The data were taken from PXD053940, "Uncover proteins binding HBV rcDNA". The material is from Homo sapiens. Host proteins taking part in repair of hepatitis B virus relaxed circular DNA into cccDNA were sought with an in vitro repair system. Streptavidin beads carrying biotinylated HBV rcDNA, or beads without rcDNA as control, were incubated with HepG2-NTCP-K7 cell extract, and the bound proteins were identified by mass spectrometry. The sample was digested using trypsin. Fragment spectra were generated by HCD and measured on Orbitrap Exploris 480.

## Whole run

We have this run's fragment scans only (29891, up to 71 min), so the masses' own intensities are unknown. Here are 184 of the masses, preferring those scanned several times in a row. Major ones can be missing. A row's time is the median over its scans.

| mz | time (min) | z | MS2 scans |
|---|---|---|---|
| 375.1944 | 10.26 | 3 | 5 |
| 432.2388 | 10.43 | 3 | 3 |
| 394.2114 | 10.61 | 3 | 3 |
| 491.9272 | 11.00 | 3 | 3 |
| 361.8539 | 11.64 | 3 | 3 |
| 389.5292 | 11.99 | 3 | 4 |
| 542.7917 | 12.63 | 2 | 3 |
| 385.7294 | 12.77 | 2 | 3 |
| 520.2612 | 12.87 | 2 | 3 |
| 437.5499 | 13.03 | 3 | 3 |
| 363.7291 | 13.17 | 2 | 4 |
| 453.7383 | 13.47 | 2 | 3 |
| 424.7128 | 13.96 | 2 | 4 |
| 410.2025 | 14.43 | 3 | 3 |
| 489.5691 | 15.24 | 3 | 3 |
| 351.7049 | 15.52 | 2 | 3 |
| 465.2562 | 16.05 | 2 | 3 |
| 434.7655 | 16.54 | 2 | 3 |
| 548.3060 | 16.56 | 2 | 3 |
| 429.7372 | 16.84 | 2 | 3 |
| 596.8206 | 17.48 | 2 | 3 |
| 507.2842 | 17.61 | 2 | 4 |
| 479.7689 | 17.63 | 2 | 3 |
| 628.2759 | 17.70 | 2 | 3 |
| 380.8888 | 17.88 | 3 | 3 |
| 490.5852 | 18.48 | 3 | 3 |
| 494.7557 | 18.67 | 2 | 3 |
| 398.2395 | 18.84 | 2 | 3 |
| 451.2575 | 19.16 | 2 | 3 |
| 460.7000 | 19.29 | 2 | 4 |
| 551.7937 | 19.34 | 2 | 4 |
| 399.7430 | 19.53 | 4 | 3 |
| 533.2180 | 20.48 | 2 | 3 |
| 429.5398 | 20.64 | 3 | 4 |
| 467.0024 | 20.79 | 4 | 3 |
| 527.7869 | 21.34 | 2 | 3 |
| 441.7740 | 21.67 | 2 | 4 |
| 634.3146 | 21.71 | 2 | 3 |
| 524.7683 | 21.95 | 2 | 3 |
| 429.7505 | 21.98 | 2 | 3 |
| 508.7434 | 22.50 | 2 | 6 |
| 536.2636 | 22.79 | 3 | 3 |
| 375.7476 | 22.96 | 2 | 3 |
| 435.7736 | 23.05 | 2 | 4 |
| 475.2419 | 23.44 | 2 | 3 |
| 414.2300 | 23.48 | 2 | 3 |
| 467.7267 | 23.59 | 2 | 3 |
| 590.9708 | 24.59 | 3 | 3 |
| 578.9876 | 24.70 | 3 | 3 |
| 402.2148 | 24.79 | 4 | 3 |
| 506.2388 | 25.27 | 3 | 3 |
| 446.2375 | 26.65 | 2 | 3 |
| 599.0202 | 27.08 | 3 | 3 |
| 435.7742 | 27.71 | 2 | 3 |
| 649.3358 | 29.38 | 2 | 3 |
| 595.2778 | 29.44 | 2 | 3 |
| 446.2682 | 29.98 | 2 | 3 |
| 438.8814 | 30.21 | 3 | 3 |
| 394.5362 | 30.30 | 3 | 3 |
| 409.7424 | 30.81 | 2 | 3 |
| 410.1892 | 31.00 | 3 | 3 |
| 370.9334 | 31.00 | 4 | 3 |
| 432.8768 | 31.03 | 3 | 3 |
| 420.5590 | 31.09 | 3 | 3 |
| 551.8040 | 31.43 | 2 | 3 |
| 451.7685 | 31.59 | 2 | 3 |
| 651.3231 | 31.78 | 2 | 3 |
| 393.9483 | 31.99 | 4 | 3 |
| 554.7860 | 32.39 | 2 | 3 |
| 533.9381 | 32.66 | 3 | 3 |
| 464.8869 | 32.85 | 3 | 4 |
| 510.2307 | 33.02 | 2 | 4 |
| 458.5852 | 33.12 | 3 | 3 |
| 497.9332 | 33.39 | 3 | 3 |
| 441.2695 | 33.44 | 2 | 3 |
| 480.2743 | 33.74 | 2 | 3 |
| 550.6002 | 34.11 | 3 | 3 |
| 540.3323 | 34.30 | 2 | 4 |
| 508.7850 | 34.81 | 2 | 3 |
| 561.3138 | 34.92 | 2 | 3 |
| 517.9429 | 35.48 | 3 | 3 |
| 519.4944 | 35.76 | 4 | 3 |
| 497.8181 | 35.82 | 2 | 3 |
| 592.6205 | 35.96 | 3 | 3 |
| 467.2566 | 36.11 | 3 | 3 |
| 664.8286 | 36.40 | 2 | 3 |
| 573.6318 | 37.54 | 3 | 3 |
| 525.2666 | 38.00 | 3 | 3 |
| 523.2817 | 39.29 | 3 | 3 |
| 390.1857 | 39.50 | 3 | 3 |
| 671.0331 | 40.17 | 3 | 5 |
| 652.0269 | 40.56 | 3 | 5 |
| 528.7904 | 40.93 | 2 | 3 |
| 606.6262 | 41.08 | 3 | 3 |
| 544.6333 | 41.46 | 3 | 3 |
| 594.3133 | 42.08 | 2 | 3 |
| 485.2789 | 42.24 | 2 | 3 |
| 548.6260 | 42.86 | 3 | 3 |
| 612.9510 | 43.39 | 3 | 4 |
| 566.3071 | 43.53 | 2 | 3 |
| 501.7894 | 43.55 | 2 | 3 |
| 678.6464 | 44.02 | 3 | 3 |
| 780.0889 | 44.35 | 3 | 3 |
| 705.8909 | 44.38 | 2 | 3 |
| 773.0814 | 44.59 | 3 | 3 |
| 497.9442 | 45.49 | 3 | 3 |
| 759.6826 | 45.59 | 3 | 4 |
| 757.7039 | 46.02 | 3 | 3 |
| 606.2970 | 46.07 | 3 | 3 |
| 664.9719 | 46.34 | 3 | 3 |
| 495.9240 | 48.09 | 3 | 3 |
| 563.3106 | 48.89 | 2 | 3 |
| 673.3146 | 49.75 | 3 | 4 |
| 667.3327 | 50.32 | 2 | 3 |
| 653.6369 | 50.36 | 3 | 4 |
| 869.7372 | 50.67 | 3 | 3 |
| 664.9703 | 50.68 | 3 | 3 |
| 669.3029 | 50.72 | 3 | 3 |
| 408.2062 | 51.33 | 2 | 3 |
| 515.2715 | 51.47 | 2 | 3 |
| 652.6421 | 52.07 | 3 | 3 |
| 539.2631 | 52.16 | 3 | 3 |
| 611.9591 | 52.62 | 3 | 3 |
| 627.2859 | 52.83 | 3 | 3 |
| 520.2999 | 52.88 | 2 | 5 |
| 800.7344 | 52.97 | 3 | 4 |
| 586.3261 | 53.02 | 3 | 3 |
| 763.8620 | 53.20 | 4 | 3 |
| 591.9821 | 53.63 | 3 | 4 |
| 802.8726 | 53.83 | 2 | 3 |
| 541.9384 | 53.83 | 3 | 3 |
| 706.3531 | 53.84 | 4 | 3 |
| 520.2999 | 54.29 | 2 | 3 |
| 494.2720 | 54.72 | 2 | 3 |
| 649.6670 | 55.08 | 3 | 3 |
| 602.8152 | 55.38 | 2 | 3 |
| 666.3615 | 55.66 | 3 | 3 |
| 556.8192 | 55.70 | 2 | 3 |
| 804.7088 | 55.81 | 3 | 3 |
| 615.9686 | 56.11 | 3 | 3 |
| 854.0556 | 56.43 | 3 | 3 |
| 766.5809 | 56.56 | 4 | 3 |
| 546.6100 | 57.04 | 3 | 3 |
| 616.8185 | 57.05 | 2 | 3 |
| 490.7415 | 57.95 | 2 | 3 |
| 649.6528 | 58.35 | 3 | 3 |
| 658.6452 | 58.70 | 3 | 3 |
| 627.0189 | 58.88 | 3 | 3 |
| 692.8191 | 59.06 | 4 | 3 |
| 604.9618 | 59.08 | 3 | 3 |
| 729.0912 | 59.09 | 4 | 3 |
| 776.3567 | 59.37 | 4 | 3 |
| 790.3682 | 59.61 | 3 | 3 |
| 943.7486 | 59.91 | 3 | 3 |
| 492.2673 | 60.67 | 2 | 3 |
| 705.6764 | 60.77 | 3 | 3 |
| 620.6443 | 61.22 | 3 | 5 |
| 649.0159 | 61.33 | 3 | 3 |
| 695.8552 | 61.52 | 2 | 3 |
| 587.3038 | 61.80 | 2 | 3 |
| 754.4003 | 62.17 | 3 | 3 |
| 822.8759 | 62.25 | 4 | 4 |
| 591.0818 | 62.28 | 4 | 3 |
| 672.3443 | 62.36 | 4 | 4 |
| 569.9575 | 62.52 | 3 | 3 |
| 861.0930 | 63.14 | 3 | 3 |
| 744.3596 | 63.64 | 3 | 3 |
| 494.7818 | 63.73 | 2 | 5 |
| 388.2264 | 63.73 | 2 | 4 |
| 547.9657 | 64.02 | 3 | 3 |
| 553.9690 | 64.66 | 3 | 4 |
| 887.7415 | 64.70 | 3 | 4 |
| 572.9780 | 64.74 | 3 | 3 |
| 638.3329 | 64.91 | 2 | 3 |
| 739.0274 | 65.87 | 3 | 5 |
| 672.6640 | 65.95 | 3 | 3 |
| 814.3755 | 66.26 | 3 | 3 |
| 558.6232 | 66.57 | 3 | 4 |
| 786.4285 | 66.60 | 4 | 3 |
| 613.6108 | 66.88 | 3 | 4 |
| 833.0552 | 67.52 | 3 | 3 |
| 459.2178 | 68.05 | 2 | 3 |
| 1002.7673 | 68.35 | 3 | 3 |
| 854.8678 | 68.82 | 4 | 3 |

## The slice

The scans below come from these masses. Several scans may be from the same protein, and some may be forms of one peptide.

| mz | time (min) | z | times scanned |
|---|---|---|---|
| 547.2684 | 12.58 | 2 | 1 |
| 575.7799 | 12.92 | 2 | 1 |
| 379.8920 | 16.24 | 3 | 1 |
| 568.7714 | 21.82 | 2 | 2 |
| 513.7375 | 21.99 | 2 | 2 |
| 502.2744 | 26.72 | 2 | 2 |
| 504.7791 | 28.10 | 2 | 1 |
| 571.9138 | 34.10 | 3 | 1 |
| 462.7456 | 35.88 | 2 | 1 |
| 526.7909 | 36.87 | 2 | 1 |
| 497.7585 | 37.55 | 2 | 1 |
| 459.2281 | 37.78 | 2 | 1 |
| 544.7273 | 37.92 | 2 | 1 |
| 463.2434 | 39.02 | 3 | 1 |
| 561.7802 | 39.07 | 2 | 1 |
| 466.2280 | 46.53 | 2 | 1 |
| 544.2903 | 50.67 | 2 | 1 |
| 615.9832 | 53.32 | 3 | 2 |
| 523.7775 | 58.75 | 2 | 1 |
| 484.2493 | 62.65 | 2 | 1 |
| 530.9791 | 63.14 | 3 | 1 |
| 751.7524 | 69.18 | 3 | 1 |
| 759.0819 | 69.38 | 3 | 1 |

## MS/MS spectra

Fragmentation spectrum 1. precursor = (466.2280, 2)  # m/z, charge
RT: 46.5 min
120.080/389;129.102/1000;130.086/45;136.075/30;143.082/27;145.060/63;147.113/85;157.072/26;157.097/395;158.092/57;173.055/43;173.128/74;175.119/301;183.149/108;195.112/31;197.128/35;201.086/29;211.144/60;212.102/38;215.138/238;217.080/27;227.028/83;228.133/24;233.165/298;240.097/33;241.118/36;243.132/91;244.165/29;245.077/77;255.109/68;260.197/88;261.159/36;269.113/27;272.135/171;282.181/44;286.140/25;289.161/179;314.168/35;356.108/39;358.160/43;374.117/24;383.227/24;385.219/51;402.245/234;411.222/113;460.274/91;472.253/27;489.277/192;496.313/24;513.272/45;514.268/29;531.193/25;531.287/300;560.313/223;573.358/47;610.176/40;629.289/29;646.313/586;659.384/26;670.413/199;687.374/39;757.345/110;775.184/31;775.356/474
Peptide call: [Carbamyl]-LEDELNR
Confidence in the match: probable
From: Desmoplakin (DSP, P15924) (or a close relative)
Fragment ions: 129.10: a1, 646.31: y5, 775.36: y6, 157.10: b1, 175.12: y1, 531.29: y4, 215.14: int. EL-CO, 402.25: y3, 289.16: y2, 272.14: y2-NH3, 243.13: int. EL, 245.08: int. ED, 158.09: y1-NH3, 385.22: y3-NH3, 513.27: y4-H2O, 358.16: int. DEL, 356.11: int. EDE-H2O, 629.29: y5-NH3, 217.08: int. ED-CO, 286.14: b2, 228.13: int. LN, 374.12: int. EDE

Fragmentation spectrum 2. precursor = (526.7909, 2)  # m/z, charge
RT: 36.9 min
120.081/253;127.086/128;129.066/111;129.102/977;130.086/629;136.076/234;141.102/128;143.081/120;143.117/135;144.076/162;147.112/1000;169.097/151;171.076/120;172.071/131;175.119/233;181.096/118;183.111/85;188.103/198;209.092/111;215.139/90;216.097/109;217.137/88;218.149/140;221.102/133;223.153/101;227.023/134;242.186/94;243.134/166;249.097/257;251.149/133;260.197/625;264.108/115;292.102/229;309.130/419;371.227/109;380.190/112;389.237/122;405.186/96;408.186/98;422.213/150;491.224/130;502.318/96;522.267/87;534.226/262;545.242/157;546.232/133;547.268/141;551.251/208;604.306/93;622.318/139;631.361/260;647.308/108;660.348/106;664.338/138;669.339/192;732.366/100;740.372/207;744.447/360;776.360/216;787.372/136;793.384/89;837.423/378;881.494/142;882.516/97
Peptide call: [Carbamyl]-QHLEIELK
Confidence in the match: probable
From: Desmoplakin (DSP, P15924)
Fragment ions: 147.11: y1, 129.10: y1-H2O, 130.09: y1-NH3, 260.20: y2, 309.13: b2, 744.45: y6, 534.23: b4-NH3, 631.36: y5, 292.10: b2-NH3, 776.36: b6-NH3, 551.25: b4, 243.13: int. LE, 144.08: a1, 422.21: b3, 881.49: y7, 664.34: b5, 251.15: int. HL, 172.07: b1, 389.24: y3, 380.19: int. HLE, 371.23: y3-H2O, 647.31: b5-NH3, 223.15: int. HL-CO, 502.32: y4, 405.19: b3-NH3, 242.19: y2-H2O, 215.14: int. LE-CO, 793.38: b6

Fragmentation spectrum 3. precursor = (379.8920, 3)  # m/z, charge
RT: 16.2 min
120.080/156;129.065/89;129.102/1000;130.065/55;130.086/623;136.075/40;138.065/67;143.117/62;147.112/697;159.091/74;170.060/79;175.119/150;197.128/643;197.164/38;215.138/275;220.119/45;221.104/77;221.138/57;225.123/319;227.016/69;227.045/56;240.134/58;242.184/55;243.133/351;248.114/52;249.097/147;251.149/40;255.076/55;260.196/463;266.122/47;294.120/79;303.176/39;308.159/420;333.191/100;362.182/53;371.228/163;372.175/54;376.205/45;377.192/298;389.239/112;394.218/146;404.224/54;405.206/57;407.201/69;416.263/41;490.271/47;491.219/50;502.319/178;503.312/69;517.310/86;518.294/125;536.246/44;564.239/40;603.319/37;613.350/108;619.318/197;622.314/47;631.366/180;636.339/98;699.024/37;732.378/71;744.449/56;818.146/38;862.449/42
Against scan 2, this peptide measures about 85.09 Da heavier. Recurring here: that scan's y1, y2, y3, y4, y5 and y6. Moved by the same mass: scan 2's b2 to 394.22 (b3 here), b4 to 636.34 (b5 here).
Peptide call: KQHLEIELK
Confidence in the match: confident
From: Desmoplakin (DSP, P15924)
Fragment ions: 129.10: y1-H2O, 147.11: y1, 130.09: y1-NH3, 260.20: y2, 377.19: b3-NH3, 619.32: b5-NH3, 631.37: y5, 502.32: y4, 371.23: y3-H2O, 120.08: b2-H2O++, 394.22: b3, 389.24: y3, 613.35: y5-H2O, 636.34: b5, 240.13: b2-NH3, 744.45: y6, 242.18: y2-H2O, 372.18: int. EIE, 490.27: b4-NH3, 376.21: b3-H2O

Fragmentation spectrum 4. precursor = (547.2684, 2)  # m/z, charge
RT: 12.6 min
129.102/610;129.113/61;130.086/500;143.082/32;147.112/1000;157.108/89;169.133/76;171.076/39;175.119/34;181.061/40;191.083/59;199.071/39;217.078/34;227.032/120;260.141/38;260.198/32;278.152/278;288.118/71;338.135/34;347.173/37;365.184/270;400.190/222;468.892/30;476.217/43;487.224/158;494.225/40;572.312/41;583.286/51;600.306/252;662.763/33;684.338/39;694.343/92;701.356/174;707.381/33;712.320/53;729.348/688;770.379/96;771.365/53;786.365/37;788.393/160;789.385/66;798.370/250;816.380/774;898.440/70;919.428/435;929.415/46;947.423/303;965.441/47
Peptide call: RQDSLESMK
Confidence in the match: confident
From: Desmoplakin (DSP, P15924)
Fragment ions: 147.11: y1, 816.38: b7, 729.35: b6, 129.10: y1-H2O, 130.09: y1-NH3, 919.43: a8, 947.42: b8, 278.15: y2, 365.18: y3, 600.31: b5, 798.37: b7-H2O, 400.19: b3, 701.36: a6, 487.22: b4, 694.34: y6, 129.11: a1, 712.32: b6-NH3, 583.29: b5-NH3, 929.42: b8-H2O, 476.22: y4-H2O, 572.31: a5, 494.23: y4, 260.14: y2-H2O, 347.17: y3-H2O

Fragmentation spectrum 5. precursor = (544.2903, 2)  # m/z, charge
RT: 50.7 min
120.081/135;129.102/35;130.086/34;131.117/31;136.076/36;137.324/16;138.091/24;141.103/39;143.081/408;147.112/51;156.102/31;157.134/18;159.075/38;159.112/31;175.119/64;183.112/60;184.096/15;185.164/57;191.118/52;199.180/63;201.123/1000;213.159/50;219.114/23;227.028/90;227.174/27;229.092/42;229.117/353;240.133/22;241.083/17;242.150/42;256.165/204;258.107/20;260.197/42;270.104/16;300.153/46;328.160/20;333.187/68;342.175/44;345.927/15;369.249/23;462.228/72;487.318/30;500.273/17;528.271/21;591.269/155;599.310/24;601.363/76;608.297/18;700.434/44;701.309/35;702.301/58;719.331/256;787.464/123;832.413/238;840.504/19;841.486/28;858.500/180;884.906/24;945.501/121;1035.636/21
Peptide call: [Carbamyl]-VLLQEEGTR
Confidence in the match: probable
From: Desmoplakin (DSP, P15924)
Fragment ions: 143.08: b1, 719.33: y6, 832.41: y7, 256.17: b2, 591.27: y5, 945.50: y8, 462.23: y4, 333.19: y3, 175.12: y1, 702.30: y6-NH3, 369.25: b3

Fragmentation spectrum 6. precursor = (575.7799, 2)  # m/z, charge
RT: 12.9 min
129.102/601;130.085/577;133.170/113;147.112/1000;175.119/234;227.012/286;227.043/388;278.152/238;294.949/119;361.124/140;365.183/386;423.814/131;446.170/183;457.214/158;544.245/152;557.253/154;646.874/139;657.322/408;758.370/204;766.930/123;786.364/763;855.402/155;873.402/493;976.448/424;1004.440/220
Compared with scan 4, this peptide measures about 57.02 Da heavier. Shared peaks include scan 4's y1, y2 and y3. Moved by the same mass: scan 4's b3 to 457.21, b4 to 544.25, b5 to 657.32, b6 to 786.36, b7 to 873.40.
Peptide call: [Carbamidomethyl]-RQDSLESMK
Confidence in the match: likely
From: Desmoplakin (DSP, P15924), if the peptide is right
Fragment ions: 147.11: y1, 786.36: b6, 129.10: y1-H2O, 130.09: y1-NH3, 873.40: b7, 976.45: a8, 657.32: b5, 365.18: y3, 278.15: y2, 1004.44: b8, 758.37: a6, 457.21: b3, 544.25: b4

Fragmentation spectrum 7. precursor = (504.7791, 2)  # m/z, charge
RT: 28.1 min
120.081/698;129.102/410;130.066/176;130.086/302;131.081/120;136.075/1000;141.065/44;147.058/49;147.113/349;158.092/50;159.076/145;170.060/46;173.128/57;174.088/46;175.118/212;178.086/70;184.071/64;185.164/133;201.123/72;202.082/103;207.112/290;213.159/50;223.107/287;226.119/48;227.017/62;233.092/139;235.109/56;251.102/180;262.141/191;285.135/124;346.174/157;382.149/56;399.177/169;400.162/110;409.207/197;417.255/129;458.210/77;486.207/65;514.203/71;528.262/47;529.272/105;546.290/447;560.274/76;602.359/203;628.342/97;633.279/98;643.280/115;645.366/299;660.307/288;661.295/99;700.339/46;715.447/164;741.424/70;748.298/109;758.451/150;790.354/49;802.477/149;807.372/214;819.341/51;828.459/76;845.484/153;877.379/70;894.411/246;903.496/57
Peptide call: YSLVEAK[Carbamyl]R
Confidence in the match: probable
From: Desmoplakin (DSP, P15924)
Fragment ions: 136.08: imm Y, 645.37: y5, 223.11: a2, 175.12: y1, 409.21: b7-NH3++, 251.10: b2, 346.17: b3-H2O, 845.48: y7, 758.45: y6, 233.09: b2-H2O, 417.26: y3, 529.27: y4-NH3, 628.34: y5-NH3, 828.46: y7-NH3, 741.42: y6-NH3, 158.09: y1-NH3

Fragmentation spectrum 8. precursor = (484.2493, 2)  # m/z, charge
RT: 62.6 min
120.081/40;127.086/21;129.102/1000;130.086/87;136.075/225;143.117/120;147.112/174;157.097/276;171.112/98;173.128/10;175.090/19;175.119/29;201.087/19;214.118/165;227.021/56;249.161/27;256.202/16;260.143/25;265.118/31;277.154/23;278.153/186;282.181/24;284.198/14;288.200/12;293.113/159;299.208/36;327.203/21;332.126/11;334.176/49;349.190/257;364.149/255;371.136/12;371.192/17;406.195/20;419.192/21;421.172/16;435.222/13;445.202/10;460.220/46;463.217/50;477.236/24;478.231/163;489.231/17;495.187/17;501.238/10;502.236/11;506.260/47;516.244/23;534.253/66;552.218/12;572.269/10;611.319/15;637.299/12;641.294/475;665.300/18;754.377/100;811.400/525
Peptide call: [Carbamyl]-LGIYEAMK
Confidence in the match: probable
From: Desmoplakin (DSP, P15924)
Fragment ions: 129.10: a1, 811.40: y7, 641.29: y5, 157.10: b1, 349.19: y3, 364.15: int. YEA, 136.08: imm Y, 278.15: y2, 147.11: y1, 214.12: b2, 478.23: y4, 293.11: int. YE, 143.12: int. GI-CO, 754.38: y6, 171.11: int. GI, 130.09: y1-NH3, 463.22: int. GIYE, 334.18: int. GIY, 460.22: y4-H2O, 299.21: a3, 265.12: int. YE-CO, 249.16: int. IY-CO, 260.14: y2-H2O, 477.24: int. IYEA, 277.15: int. IY, 327.20: b3, 406.20: int. IYE, 201.09: int. EA, 495.19: int. YEAM, 332.13: int. EAM

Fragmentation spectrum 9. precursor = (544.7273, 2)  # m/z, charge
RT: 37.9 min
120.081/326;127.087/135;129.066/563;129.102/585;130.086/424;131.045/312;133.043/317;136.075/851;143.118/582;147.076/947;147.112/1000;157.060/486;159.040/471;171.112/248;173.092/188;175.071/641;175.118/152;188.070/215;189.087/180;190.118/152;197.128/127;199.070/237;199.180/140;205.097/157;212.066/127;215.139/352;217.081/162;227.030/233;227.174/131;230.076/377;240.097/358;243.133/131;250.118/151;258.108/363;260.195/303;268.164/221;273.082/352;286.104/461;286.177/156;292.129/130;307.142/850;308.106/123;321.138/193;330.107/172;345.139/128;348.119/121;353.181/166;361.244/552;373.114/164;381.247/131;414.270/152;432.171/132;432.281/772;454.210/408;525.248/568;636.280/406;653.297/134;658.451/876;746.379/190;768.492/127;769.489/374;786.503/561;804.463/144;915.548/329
Peptide call: [Carbamyl]-DNYQAFC[Carbamidomethyl]K
Confidence in the match: probable
From: Desmoplakin (DSP, P15924)
Fragment ions: 147.11: y1, 136.08: imm Y, 307.14: y2, 129.10: y1-H2O, 525.25: y4, 159.04: b1, 130.09: y1-NH3, 454.21: y3, 636.28: y5-NH3, 273.08: b2, 120.08: imm F, 133.04: imm C(cam), 131.05: a1

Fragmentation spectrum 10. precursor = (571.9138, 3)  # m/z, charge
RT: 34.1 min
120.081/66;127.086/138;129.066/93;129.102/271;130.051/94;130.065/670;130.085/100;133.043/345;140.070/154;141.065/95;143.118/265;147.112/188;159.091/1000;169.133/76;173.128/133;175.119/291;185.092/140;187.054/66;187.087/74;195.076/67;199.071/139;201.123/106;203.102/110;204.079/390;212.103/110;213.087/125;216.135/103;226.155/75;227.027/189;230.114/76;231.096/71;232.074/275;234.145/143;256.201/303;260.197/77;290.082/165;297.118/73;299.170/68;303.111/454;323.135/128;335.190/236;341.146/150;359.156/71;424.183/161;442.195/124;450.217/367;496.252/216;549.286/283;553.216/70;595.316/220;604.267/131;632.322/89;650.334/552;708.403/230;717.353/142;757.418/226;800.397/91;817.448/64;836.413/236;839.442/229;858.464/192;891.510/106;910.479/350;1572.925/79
Peptide call: ETQTEC[Carbamidomethyl]EWTVDTSK
Confidence in the match: confident
From: Desmoplakin (DSP, P15924)
Fragment ions: 159.09: imm W, 650.33: y6, 450.22: y4, 133.04: imm C(cam), 549.29: y5, 129.10: y1-H2O, 335.19: y3, 836.41: y7, 147.11: y1, 341.15: b3-H2O, 234.15: y2, 213.09: b2-H2O, 442.20: b4-H2O, 203.10: a2, 216.14: y2-H2O, 130.09: y1-NH3, 632.32: y6-H2O, 231.10: b2, 359.16: b3
Likely also present: C[Carbamidomethyl]AAMLVYGTR/2 at m/z 571.28, with 175.12: y1, 232.07: b2, 303.11: b3, 496.25: y4, 595.32: y5, 708.40: y6, 839.44: y7, 910.48: y8

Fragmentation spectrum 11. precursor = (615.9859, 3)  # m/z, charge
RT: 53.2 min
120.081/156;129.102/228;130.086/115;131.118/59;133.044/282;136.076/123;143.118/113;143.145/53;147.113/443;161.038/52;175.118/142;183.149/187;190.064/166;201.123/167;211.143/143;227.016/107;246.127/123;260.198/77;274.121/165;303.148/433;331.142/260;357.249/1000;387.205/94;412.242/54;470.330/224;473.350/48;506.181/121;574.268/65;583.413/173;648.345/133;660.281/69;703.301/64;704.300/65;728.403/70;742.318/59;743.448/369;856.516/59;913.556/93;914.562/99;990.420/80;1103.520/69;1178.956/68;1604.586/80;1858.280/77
Peptide call: [Carbamidomethyl]-C[Carbamidomethyl]IKDEETGLC[Carbamidomethyl]LLPLK
Confidence in the match: possible
Close rivals: C[Carbamidomethyl]IK[Carbamidomethyl]DEETGLC[Carbamidomethyl]LLPLK [unlikely]
These differ only in where the modification sits.
From: Desmoplakin (DSP, P15924), if the peptide is right
Fragment ions under the best match: 357.25: y3, 147.11: y1, 303.15: a2, 743.45: y6, 133.04: imm C(cam), 331.14: b2, 129.10: y1-H2O, 470.33: y4, 183.15: int. LP-CO, 583.41: y5, 190.06: a1, 274.12: int. LC[Carbamidomethyl], 211.14: int. LP, 246.13: int. LC[Carbamidomethyl]-CO, 130.09: y1-NH3, 914.56: y8 M+1, 387.21: int. LC[Carbamidomethyl]L, 913.56: y8, 990.42: b8, 260.20: y2, 1103.52: b9, 574.27: b4, 703.30: b5, 856.52: y7

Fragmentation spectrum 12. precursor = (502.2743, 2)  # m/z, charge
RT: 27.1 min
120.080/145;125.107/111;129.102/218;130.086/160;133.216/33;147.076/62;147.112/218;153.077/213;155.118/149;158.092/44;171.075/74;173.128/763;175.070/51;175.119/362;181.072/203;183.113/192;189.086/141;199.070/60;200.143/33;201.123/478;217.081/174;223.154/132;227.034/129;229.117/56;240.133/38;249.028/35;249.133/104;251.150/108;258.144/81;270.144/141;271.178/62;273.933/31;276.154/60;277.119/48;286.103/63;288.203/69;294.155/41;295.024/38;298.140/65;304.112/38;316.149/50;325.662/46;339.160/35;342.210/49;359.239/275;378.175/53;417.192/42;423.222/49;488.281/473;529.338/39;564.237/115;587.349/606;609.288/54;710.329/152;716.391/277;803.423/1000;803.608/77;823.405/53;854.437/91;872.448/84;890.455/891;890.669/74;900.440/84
Peptide call: LSSEVEALR
Confidence in the match: confident
From: Desmoplakin (DSP, P15924)
Fragment ions: 803.42: y7, 890.46: y8, 173.13: a2, 587.35: y5, 201.12: b2, 488.28: y4, 175.12: y1, 716.39: y6, 359.24: y3, 183.11: b2-H2O, 217.08: int. SE, 189.09: int. SE-CO, 270.14: b3-H2O, 872.45: y8-H2O, 288.20: y2, 298.14: int. SEV-H2O, 286.10: int. SSE-H2O, 271.18: y2-NH3, 147.08: int. SS-CO, 199.07: int. SE-H2O, 229.12: int. EV, 175.07: int. SS, 316.15: int. SEV, 342.21: y3-NH3, 158.09: y1-NH3, 304.11: int. SSE

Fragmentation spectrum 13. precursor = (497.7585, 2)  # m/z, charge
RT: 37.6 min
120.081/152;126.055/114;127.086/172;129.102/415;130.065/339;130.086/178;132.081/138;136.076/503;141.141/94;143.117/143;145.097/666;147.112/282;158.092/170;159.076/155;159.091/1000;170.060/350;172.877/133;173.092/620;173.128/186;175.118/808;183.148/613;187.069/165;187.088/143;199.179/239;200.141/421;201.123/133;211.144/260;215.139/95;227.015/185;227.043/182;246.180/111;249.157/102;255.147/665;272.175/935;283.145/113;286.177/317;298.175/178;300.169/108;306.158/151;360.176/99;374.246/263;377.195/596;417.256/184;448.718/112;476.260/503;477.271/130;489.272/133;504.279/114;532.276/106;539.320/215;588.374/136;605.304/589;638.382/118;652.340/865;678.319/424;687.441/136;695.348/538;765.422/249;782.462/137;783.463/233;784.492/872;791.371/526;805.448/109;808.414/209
Peptide call: WLYDAK[Carbamyl]R
Confidence in the match: probable
From: Desmoplakin (DSP, P15924)
Fragment ions: 159.09: imm W, 272.18: a2, 175.12: y1, 695.35: y5, 136.08: imm Y, 678.32: y5-NH3, 417.26: y3, 158.09: y1-NH3, 300.17: b2, 532.28: y4

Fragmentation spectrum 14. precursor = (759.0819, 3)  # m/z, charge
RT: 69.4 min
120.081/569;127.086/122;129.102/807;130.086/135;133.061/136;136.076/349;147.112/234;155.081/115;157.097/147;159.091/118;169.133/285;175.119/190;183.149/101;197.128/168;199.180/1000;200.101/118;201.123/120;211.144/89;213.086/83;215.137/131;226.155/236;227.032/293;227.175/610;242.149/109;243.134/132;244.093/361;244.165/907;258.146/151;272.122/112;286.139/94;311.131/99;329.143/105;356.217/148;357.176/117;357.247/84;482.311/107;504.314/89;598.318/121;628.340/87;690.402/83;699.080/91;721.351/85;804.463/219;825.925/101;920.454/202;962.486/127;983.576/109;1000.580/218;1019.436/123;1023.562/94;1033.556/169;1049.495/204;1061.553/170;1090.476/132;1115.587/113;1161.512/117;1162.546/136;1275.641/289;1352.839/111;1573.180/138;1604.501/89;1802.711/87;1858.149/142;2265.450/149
Peptide call: LLEAQIASGGVVDPVNSVFLPK and a sodium ion in place of a proton (+21.982 Da), position not fixed by the fragments
Confidence in the match: possible
From: Desmoplakin (DSP, P15924), if the peptide is right
Fragment ions: 199.18: a2, 244.17: y2, 129.10: y1-H2O, 227.18: b2, 120.08: imm F, 1275.64: b13, 226.16: y2-H2O, 147.11: y1, 804.46: y7, 1000.58: y9, 1061.55: b11, 1033.56: a11, 130.09: y1-NH3, 962.49: b10, 1115.59: y10, 504.31: y4, 357.25: y3, 690.40: y6

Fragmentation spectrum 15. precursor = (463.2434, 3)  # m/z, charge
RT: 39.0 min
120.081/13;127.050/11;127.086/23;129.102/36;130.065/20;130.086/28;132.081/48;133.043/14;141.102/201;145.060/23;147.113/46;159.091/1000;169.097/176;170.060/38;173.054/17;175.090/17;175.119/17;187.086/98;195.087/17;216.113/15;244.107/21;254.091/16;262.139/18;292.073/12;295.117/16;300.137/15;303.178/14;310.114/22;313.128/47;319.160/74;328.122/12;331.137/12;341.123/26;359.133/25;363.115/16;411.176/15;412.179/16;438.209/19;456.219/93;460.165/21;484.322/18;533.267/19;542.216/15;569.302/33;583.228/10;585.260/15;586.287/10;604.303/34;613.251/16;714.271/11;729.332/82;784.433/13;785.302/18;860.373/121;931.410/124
Peptide call: LNDSILQATEQR
Confidence in the match: probable
From: Desmoplakin (DSP, P15924)
Fragment ions: 604.30: y5, 533.27: y4, 175.12: y1, 412.18: b4-H2O, 303.18: y2, 784.43: b7, 586.29: y5-H2O
Likely also present: DGWPAMC[Carbamidomethyl]IHGDK/3 at m/z 462.87, with 147.11: y1, 173.05: b2, 262.14: y2, 319.16: y3, 359.13: b3, 456.22: y4, 569.30: y5, 729.33: y6, 860.37: y7, 931.41: y8

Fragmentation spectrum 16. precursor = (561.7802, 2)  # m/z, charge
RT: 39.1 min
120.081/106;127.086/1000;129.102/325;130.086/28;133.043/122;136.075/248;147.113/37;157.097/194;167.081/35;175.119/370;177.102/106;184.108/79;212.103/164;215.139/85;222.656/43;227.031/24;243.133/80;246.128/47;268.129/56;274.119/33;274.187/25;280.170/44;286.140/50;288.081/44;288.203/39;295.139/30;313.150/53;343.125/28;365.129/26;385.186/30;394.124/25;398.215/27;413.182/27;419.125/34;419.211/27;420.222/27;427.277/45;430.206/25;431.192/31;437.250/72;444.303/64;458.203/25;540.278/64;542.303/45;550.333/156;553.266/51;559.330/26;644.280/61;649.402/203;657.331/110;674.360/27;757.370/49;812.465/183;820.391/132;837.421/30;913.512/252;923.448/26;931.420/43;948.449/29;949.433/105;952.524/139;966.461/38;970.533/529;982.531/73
Peptide call: [Carbamyl]-LEYDDLRR
Confidence in the match: probable
From: Desmoplakin (DSP, P15924)
Fragment ions: 175.12: y1, 129.10: a1, 136.08: imm Y, 157.10: b1, 820.39: y6-NH3, 657.33: y5-NH3, 949.43: y7-NH3, 444.30: y3, 268.13: b2-H2O, 553.27: precursor-NH3++, 286.14: b2, 427.28: y3-NH3, 542.30: y4-NH3, 280.17: y4++, 931.42: b7-NH3, 966.46: y7, 431.19: b3-H2O, 837.42: y6, 948.45: b7, 674.36: y5, 419.21: y6++, 559.33: y4, 394.12: int. YDD

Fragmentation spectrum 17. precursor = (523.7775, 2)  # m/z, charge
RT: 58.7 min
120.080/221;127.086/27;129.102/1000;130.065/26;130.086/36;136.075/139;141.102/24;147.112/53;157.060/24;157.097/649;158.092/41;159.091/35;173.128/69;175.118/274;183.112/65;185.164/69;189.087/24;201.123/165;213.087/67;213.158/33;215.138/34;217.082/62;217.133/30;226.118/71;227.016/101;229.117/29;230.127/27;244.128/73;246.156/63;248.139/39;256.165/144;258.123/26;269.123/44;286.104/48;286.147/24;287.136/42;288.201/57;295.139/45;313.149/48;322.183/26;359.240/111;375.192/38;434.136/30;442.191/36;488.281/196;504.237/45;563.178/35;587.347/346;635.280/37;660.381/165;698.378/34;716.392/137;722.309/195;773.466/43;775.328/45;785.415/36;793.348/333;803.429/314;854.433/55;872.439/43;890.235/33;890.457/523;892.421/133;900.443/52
Compared with scan 12, the neutral mass is about 43.01 Da heavier. Recurring here: scan 12's y1, y2, y3, y4, y5, y6, y7 and y8. Shifted by that mass: scan 12's b2 to 244.13.
Peptide call: [Carbamyl]-LSSEVEALR
Confidence in the match: probable
From: Desmoplakin (DSP, P15924)
Fragment ions: 129.10: a1, 157.10: b1, 890.46: y8, 587.35: y5, 803.43: y7, 175.12: y1, 488.28: y4, 201.12: int. EV-CO, 716.39: y6, 359.24: y3, 244.13: b2, 226.12: b2-H2O, 217.08: int. SE, 288.20: y2, 313.15: b3-H2O, 872.44: b8, 158.09: y1-NH3, 442.19: b4-H2O, 785.42: y7-H2O, 698.38: y6-H2O, 229.12: int. EV, 189.09: int. SE-CO

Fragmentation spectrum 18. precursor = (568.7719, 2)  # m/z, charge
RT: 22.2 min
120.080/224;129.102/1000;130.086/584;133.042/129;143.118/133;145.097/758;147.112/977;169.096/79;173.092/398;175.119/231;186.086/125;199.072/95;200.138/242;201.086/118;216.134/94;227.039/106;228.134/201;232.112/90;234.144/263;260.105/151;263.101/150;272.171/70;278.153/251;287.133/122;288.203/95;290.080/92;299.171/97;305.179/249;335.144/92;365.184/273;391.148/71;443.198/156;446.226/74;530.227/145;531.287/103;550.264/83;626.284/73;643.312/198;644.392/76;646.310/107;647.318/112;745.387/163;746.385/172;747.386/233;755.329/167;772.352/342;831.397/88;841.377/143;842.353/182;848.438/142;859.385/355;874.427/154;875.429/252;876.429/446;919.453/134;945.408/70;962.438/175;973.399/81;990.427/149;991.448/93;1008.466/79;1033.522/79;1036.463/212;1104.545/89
Compared with scan 4, the neutral mass is about 43.01 Da heavier. The peaks in common include scan 4's y1, y2 and y3. Shifted by that mass: scan 4's b3 to 443.20, b4 to 530.23, b5 to 643.31, b6 to 772.35, b7 to 859.39.
Peptide call: [Carbamyl]-RQDSLESMK
Confidence in the match: likely
From: Desmoplakin (DSP, P15924), if the peptide is right
Fragment ions: 129.10: y1-H2O, 147.11: y1, 130.09: y1-NH3, 859.39: b7, 772.35: b6, 365.18: y3, 278.15: y2, 643.31: b5, 842.35: b7-NH3, 962.44: a8, 755.33: b6-NH3, 443.20: b3, 990.43: b8, 530.23: b4, 841.38: b7-H2O, 831.40: a7, 973.40: b8-NH3, 626.28: b5-NH3

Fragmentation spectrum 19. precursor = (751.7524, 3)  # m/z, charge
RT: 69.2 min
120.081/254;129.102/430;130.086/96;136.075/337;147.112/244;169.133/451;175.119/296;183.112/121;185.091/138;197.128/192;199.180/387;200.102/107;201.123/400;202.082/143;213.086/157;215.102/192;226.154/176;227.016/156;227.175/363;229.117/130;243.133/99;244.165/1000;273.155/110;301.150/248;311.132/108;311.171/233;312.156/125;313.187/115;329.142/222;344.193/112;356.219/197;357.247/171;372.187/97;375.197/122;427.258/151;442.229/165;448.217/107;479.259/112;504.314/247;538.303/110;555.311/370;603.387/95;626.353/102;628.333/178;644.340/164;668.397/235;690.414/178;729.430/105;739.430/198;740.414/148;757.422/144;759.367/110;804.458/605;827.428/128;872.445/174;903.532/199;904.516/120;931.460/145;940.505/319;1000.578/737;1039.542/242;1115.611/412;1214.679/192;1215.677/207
Peptide call: LLEAQIASGGVVDPVNSVFLPK
Confidence in the match: confident
From: Desmoplakin (DSP, P15924)
Fragment ions: 244.17: y2, 1000.58: y9, 804.46: y7, 169.13: int. PV-CO, 129.10: y1-H2O, 1115.61: y10, 199.18: a2, 555.31: b5, 227.18: b2, 940.51: b10, 120.08: imm F, 301.15: int. VNS, 504.31: y4, 147.11: y1, 668.40: b6, 311.17: int. PVN, 329.14: int. EAQ, 1215.68: y11 M+1, 903.53: y8, 739.43: b7, 356.22: b3, 215.10: int. VD, 197.13: int. PV, 1214.68: y11, 690.41: y6, 226.15: y2-H2O, 357.25: y3, 442.23: int. LEAQ, 644.34: int. PVNSVF, 213.09: int. DP, 427.26: b4, 202.08: int. NS, 185.09: int. DP-CO, 312.16: int. VDP, 313.19: int. AQI, 311.13: int. EAQ-H2O, 448.22: int. NSVF, 200.10: int. AQ, 243.13: int. LE, 130.09: y1-NH3, 603.39: y5

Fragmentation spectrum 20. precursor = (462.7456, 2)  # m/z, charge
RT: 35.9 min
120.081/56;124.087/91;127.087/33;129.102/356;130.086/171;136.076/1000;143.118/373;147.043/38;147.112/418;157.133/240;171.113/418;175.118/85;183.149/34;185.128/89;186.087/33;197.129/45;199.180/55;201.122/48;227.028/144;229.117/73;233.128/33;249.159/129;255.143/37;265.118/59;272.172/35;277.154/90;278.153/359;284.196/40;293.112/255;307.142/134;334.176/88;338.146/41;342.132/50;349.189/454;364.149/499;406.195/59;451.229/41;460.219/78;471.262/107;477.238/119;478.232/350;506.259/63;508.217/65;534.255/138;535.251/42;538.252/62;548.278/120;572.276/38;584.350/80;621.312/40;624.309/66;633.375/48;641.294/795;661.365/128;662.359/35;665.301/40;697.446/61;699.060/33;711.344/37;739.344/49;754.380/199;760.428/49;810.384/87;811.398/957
Against scan 8, this peptide measures about 43.01 Da lighter. The peaks in common include scan 8's y1, y2, y3, y4, y5, y6 and y7. Moved by the same mass: that scan's b2 to 171.11, b3 to 284.20.
Peptide call: LGIYEAMK
Confidence in the match: confident
From: Desmoplakin (DSP, P15924)
Fragment ions: 136.08: imm Y, 811.40: y7, 641.29: y5, 364.15: int. YEA, 349.19: y3, 171.11: b2, 147.11: y1, 143.12: a2, 278.15: y2, 129.10: y1-H2O, 478.23: y4, 293.11: int. YE, 754.38: y6, 130.09: y1-NH3, 249.16: int. IY-CO, 277.15: int. IY, 334.18: int. GIY, 460.22: y4-H2O, 265.12: int. YE-CO, 406.20: int. IYE, 284.20: b3

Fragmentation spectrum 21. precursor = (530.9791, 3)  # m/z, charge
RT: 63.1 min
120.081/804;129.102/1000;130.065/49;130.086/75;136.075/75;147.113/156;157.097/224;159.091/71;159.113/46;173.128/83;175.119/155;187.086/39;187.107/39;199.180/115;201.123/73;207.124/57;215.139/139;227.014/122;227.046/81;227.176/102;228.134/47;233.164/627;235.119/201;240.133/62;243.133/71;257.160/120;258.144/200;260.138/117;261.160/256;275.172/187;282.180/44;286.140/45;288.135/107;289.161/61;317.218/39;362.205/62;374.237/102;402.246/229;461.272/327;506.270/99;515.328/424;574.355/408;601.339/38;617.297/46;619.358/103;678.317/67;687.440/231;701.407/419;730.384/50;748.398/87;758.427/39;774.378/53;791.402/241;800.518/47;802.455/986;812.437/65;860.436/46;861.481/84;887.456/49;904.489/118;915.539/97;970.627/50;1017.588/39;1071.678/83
Peptide call: [Carbamyl]-IEPHTGLLLLSVQK
Confidence in the match: likely
From: Desmoplakin (DSP, P15924), if the peptide is right
Fragment ions: 129.10: a1, 574.36: y5, 461.27: y4, 791.40: b7, 687.44: y6, 157.10: b1, 258.14: a2, 275.17: y2, 147.11: y1, 257.16: y2-H2O, 904.49: b8, 619.36: int. PHTGLL, 374.24: y3, 506.27: int. PHTGL, 1071.68: y10, 130.09: y1-NH3, 678.32: b6, 970.63: y9, 800.52: y7, 286.14: b2

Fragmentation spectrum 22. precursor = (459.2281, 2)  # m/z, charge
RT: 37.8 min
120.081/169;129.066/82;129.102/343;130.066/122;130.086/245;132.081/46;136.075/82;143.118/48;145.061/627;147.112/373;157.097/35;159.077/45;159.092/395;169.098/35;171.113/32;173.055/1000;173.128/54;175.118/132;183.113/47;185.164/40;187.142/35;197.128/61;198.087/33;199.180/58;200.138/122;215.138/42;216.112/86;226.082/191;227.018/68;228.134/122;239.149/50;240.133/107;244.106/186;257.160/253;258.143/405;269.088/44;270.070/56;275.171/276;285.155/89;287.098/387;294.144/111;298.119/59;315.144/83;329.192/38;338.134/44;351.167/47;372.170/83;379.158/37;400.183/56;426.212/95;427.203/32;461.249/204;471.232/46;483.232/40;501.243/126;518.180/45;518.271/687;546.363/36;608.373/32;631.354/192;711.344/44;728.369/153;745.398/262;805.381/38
Peptide call: [Carbamyl]-ENLGWQK
Confidence in the match: probable
From: Desmoplakin (DSP, P15924)
Fragment ions: 173.06: b1, 518.27: y4, 145.06: a1, 258.14: y2-NH3, 159.09: imm W, 287.10: b2, 147.11: y1, 129.10: y1-H2O, 275.17: y2, 745.40: y6, 257.16: y2-H2O, 130.09: y1-NH3, 461.25: y3, 631.35: y5, 244.11: int. GW, 728.37: y6-NH3, 501.24: y4-NH3, 200.14: int. NL-CO, 228.13: int. NL, 285.16: int. NLG, 216.11: int. GW-CO, 315.14: int. WQ, 270.07: b2-NH3, 400.18: b3, 143.12: int. LG-CO, 471.23: int. NLGW, 269.09: b2-H2O, 171.11: int. LG

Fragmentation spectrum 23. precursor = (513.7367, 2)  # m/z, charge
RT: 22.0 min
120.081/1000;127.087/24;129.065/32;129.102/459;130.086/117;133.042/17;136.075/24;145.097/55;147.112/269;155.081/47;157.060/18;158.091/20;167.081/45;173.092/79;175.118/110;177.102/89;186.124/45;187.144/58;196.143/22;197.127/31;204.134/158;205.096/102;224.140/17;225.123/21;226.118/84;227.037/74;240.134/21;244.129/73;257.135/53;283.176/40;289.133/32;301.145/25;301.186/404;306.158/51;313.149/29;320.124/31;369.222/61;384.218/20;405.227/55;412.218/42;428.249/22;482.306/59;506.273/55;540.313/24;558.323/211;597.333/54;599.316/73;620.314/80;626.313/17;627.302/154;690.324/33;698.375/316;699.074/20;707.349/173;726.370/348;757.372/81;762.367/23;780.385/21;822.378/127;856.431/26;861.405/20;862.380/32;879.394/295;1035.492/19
Peptide call: FGDSNTVMR
Confidence in the match: confident
From: Desmoplakin (DSP, P15924)
Fragment ions: 120.08: imm F, 879.39: y8, 707.35: y6, 822.38: y7, 175.12: y1, 205.10: b2, 177.10: a2, 620.31: y5, 405.23: y3, 506.27: y4, 306.16: y2, 690.32: y6-NH3, 862.38: y8-NH3, 289.13: y2-NH3, 320.12: b3, 158.09: y1-NH3

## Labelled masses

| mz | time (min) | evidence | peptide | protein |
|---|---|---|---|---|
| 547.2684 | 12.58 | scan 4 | RQDSLESMK | DSP |
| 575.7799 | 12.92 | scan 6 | [Carbamidomethyl]-RQDSLESMK (uncertain) | DSP, if the peptide is right |
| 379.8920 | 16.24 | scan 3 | KQHLEIELK | DSP |
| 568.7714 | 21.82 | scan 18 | [Carbamyl]-RQDSLESMK (uncertain) | DSP, if the peptide is right |
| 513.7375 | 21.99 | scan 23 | FGDSNTVMR | DSP |
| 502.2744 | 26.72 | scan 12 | LSSEVEALR | DSP |
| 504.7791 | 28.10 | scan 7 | YSLVEAK[Carbamyl]R | DSP |
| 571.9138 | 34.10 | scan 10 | ETQTEC[Carbamidomethyl]EWTVDTSK | DSP |
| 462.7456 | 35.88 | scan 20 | LGIYEAMK | DSP |
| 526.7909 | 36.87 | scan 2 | [Carbamyl]-QHLEIELK | DSP |
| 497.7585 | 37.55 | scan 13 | WLYDAK[Carbamyl]R | DSP |
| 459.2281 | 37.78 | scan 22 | [Carbamyl]-ENLGWQK | DSP |
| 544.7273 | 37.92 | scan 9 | [Carbamyl]-DNYQAFC[Carbamidomethyl]K | DSP |
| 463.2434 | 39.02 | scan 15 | LNDSILQATEQR | DSP |
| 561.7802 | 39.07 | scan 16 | [Carbamyl]-LEYDDLRR | DSP |
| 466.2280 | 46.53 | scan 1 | [Carbamyl]-LEDELNR | DSP (or a close relative) |
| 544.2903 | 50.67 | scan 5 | [Carbamyl]-VLLQEEGTR | DSP |
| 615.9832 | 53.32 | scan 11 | [Carbamidomethyl]-C[Carbamidomethyl]IKDEETGLC[Carbamidomethyl]LLPLK (uncertain) | DSP, if the peptide is right |
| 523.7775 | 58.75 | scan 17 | [Carbamyl]-LSSEVEALR | DSP |
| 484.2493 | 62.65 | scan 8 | [Carbamyl]-LGIYEAMK | DSP |
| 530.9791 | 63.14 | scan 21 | [Carbamyl]-IEPHTGLLLLSVQK (uncertain) | DSP, if the peptide is right |
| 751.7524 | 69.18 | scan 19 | LLEAQIASGGVVDPVNSVFLPK | DSP |
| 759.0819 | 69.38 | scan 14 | LLEAQIASGGVVDPVNSVFLPK + a sodium ion in place of a proton (+21.982 Da) (site open) (only a guess) | DSP, if the peptide is right |

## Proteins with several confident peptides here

- Scans 1, 2, 3, 4, 5, 7, 8, 9, 10, 12, 13, 15, 16, 17, 19, 20, 22 and 23: 16 peptides of Desmoplakin (DSP, P15924). These scans cover residues 893-925, 1151-1157, 1176-1184, 1256-1267, 1288-1296, 1657-1665, 1729-1736, 1832-1838, 1952-1965, 2029-2036, 2124-2145 and 2272-2279 of its 2871 residues. 1 of the peptides could also come from a close relative. Scans 6, 11, 14, 18 and 21 may belong here too.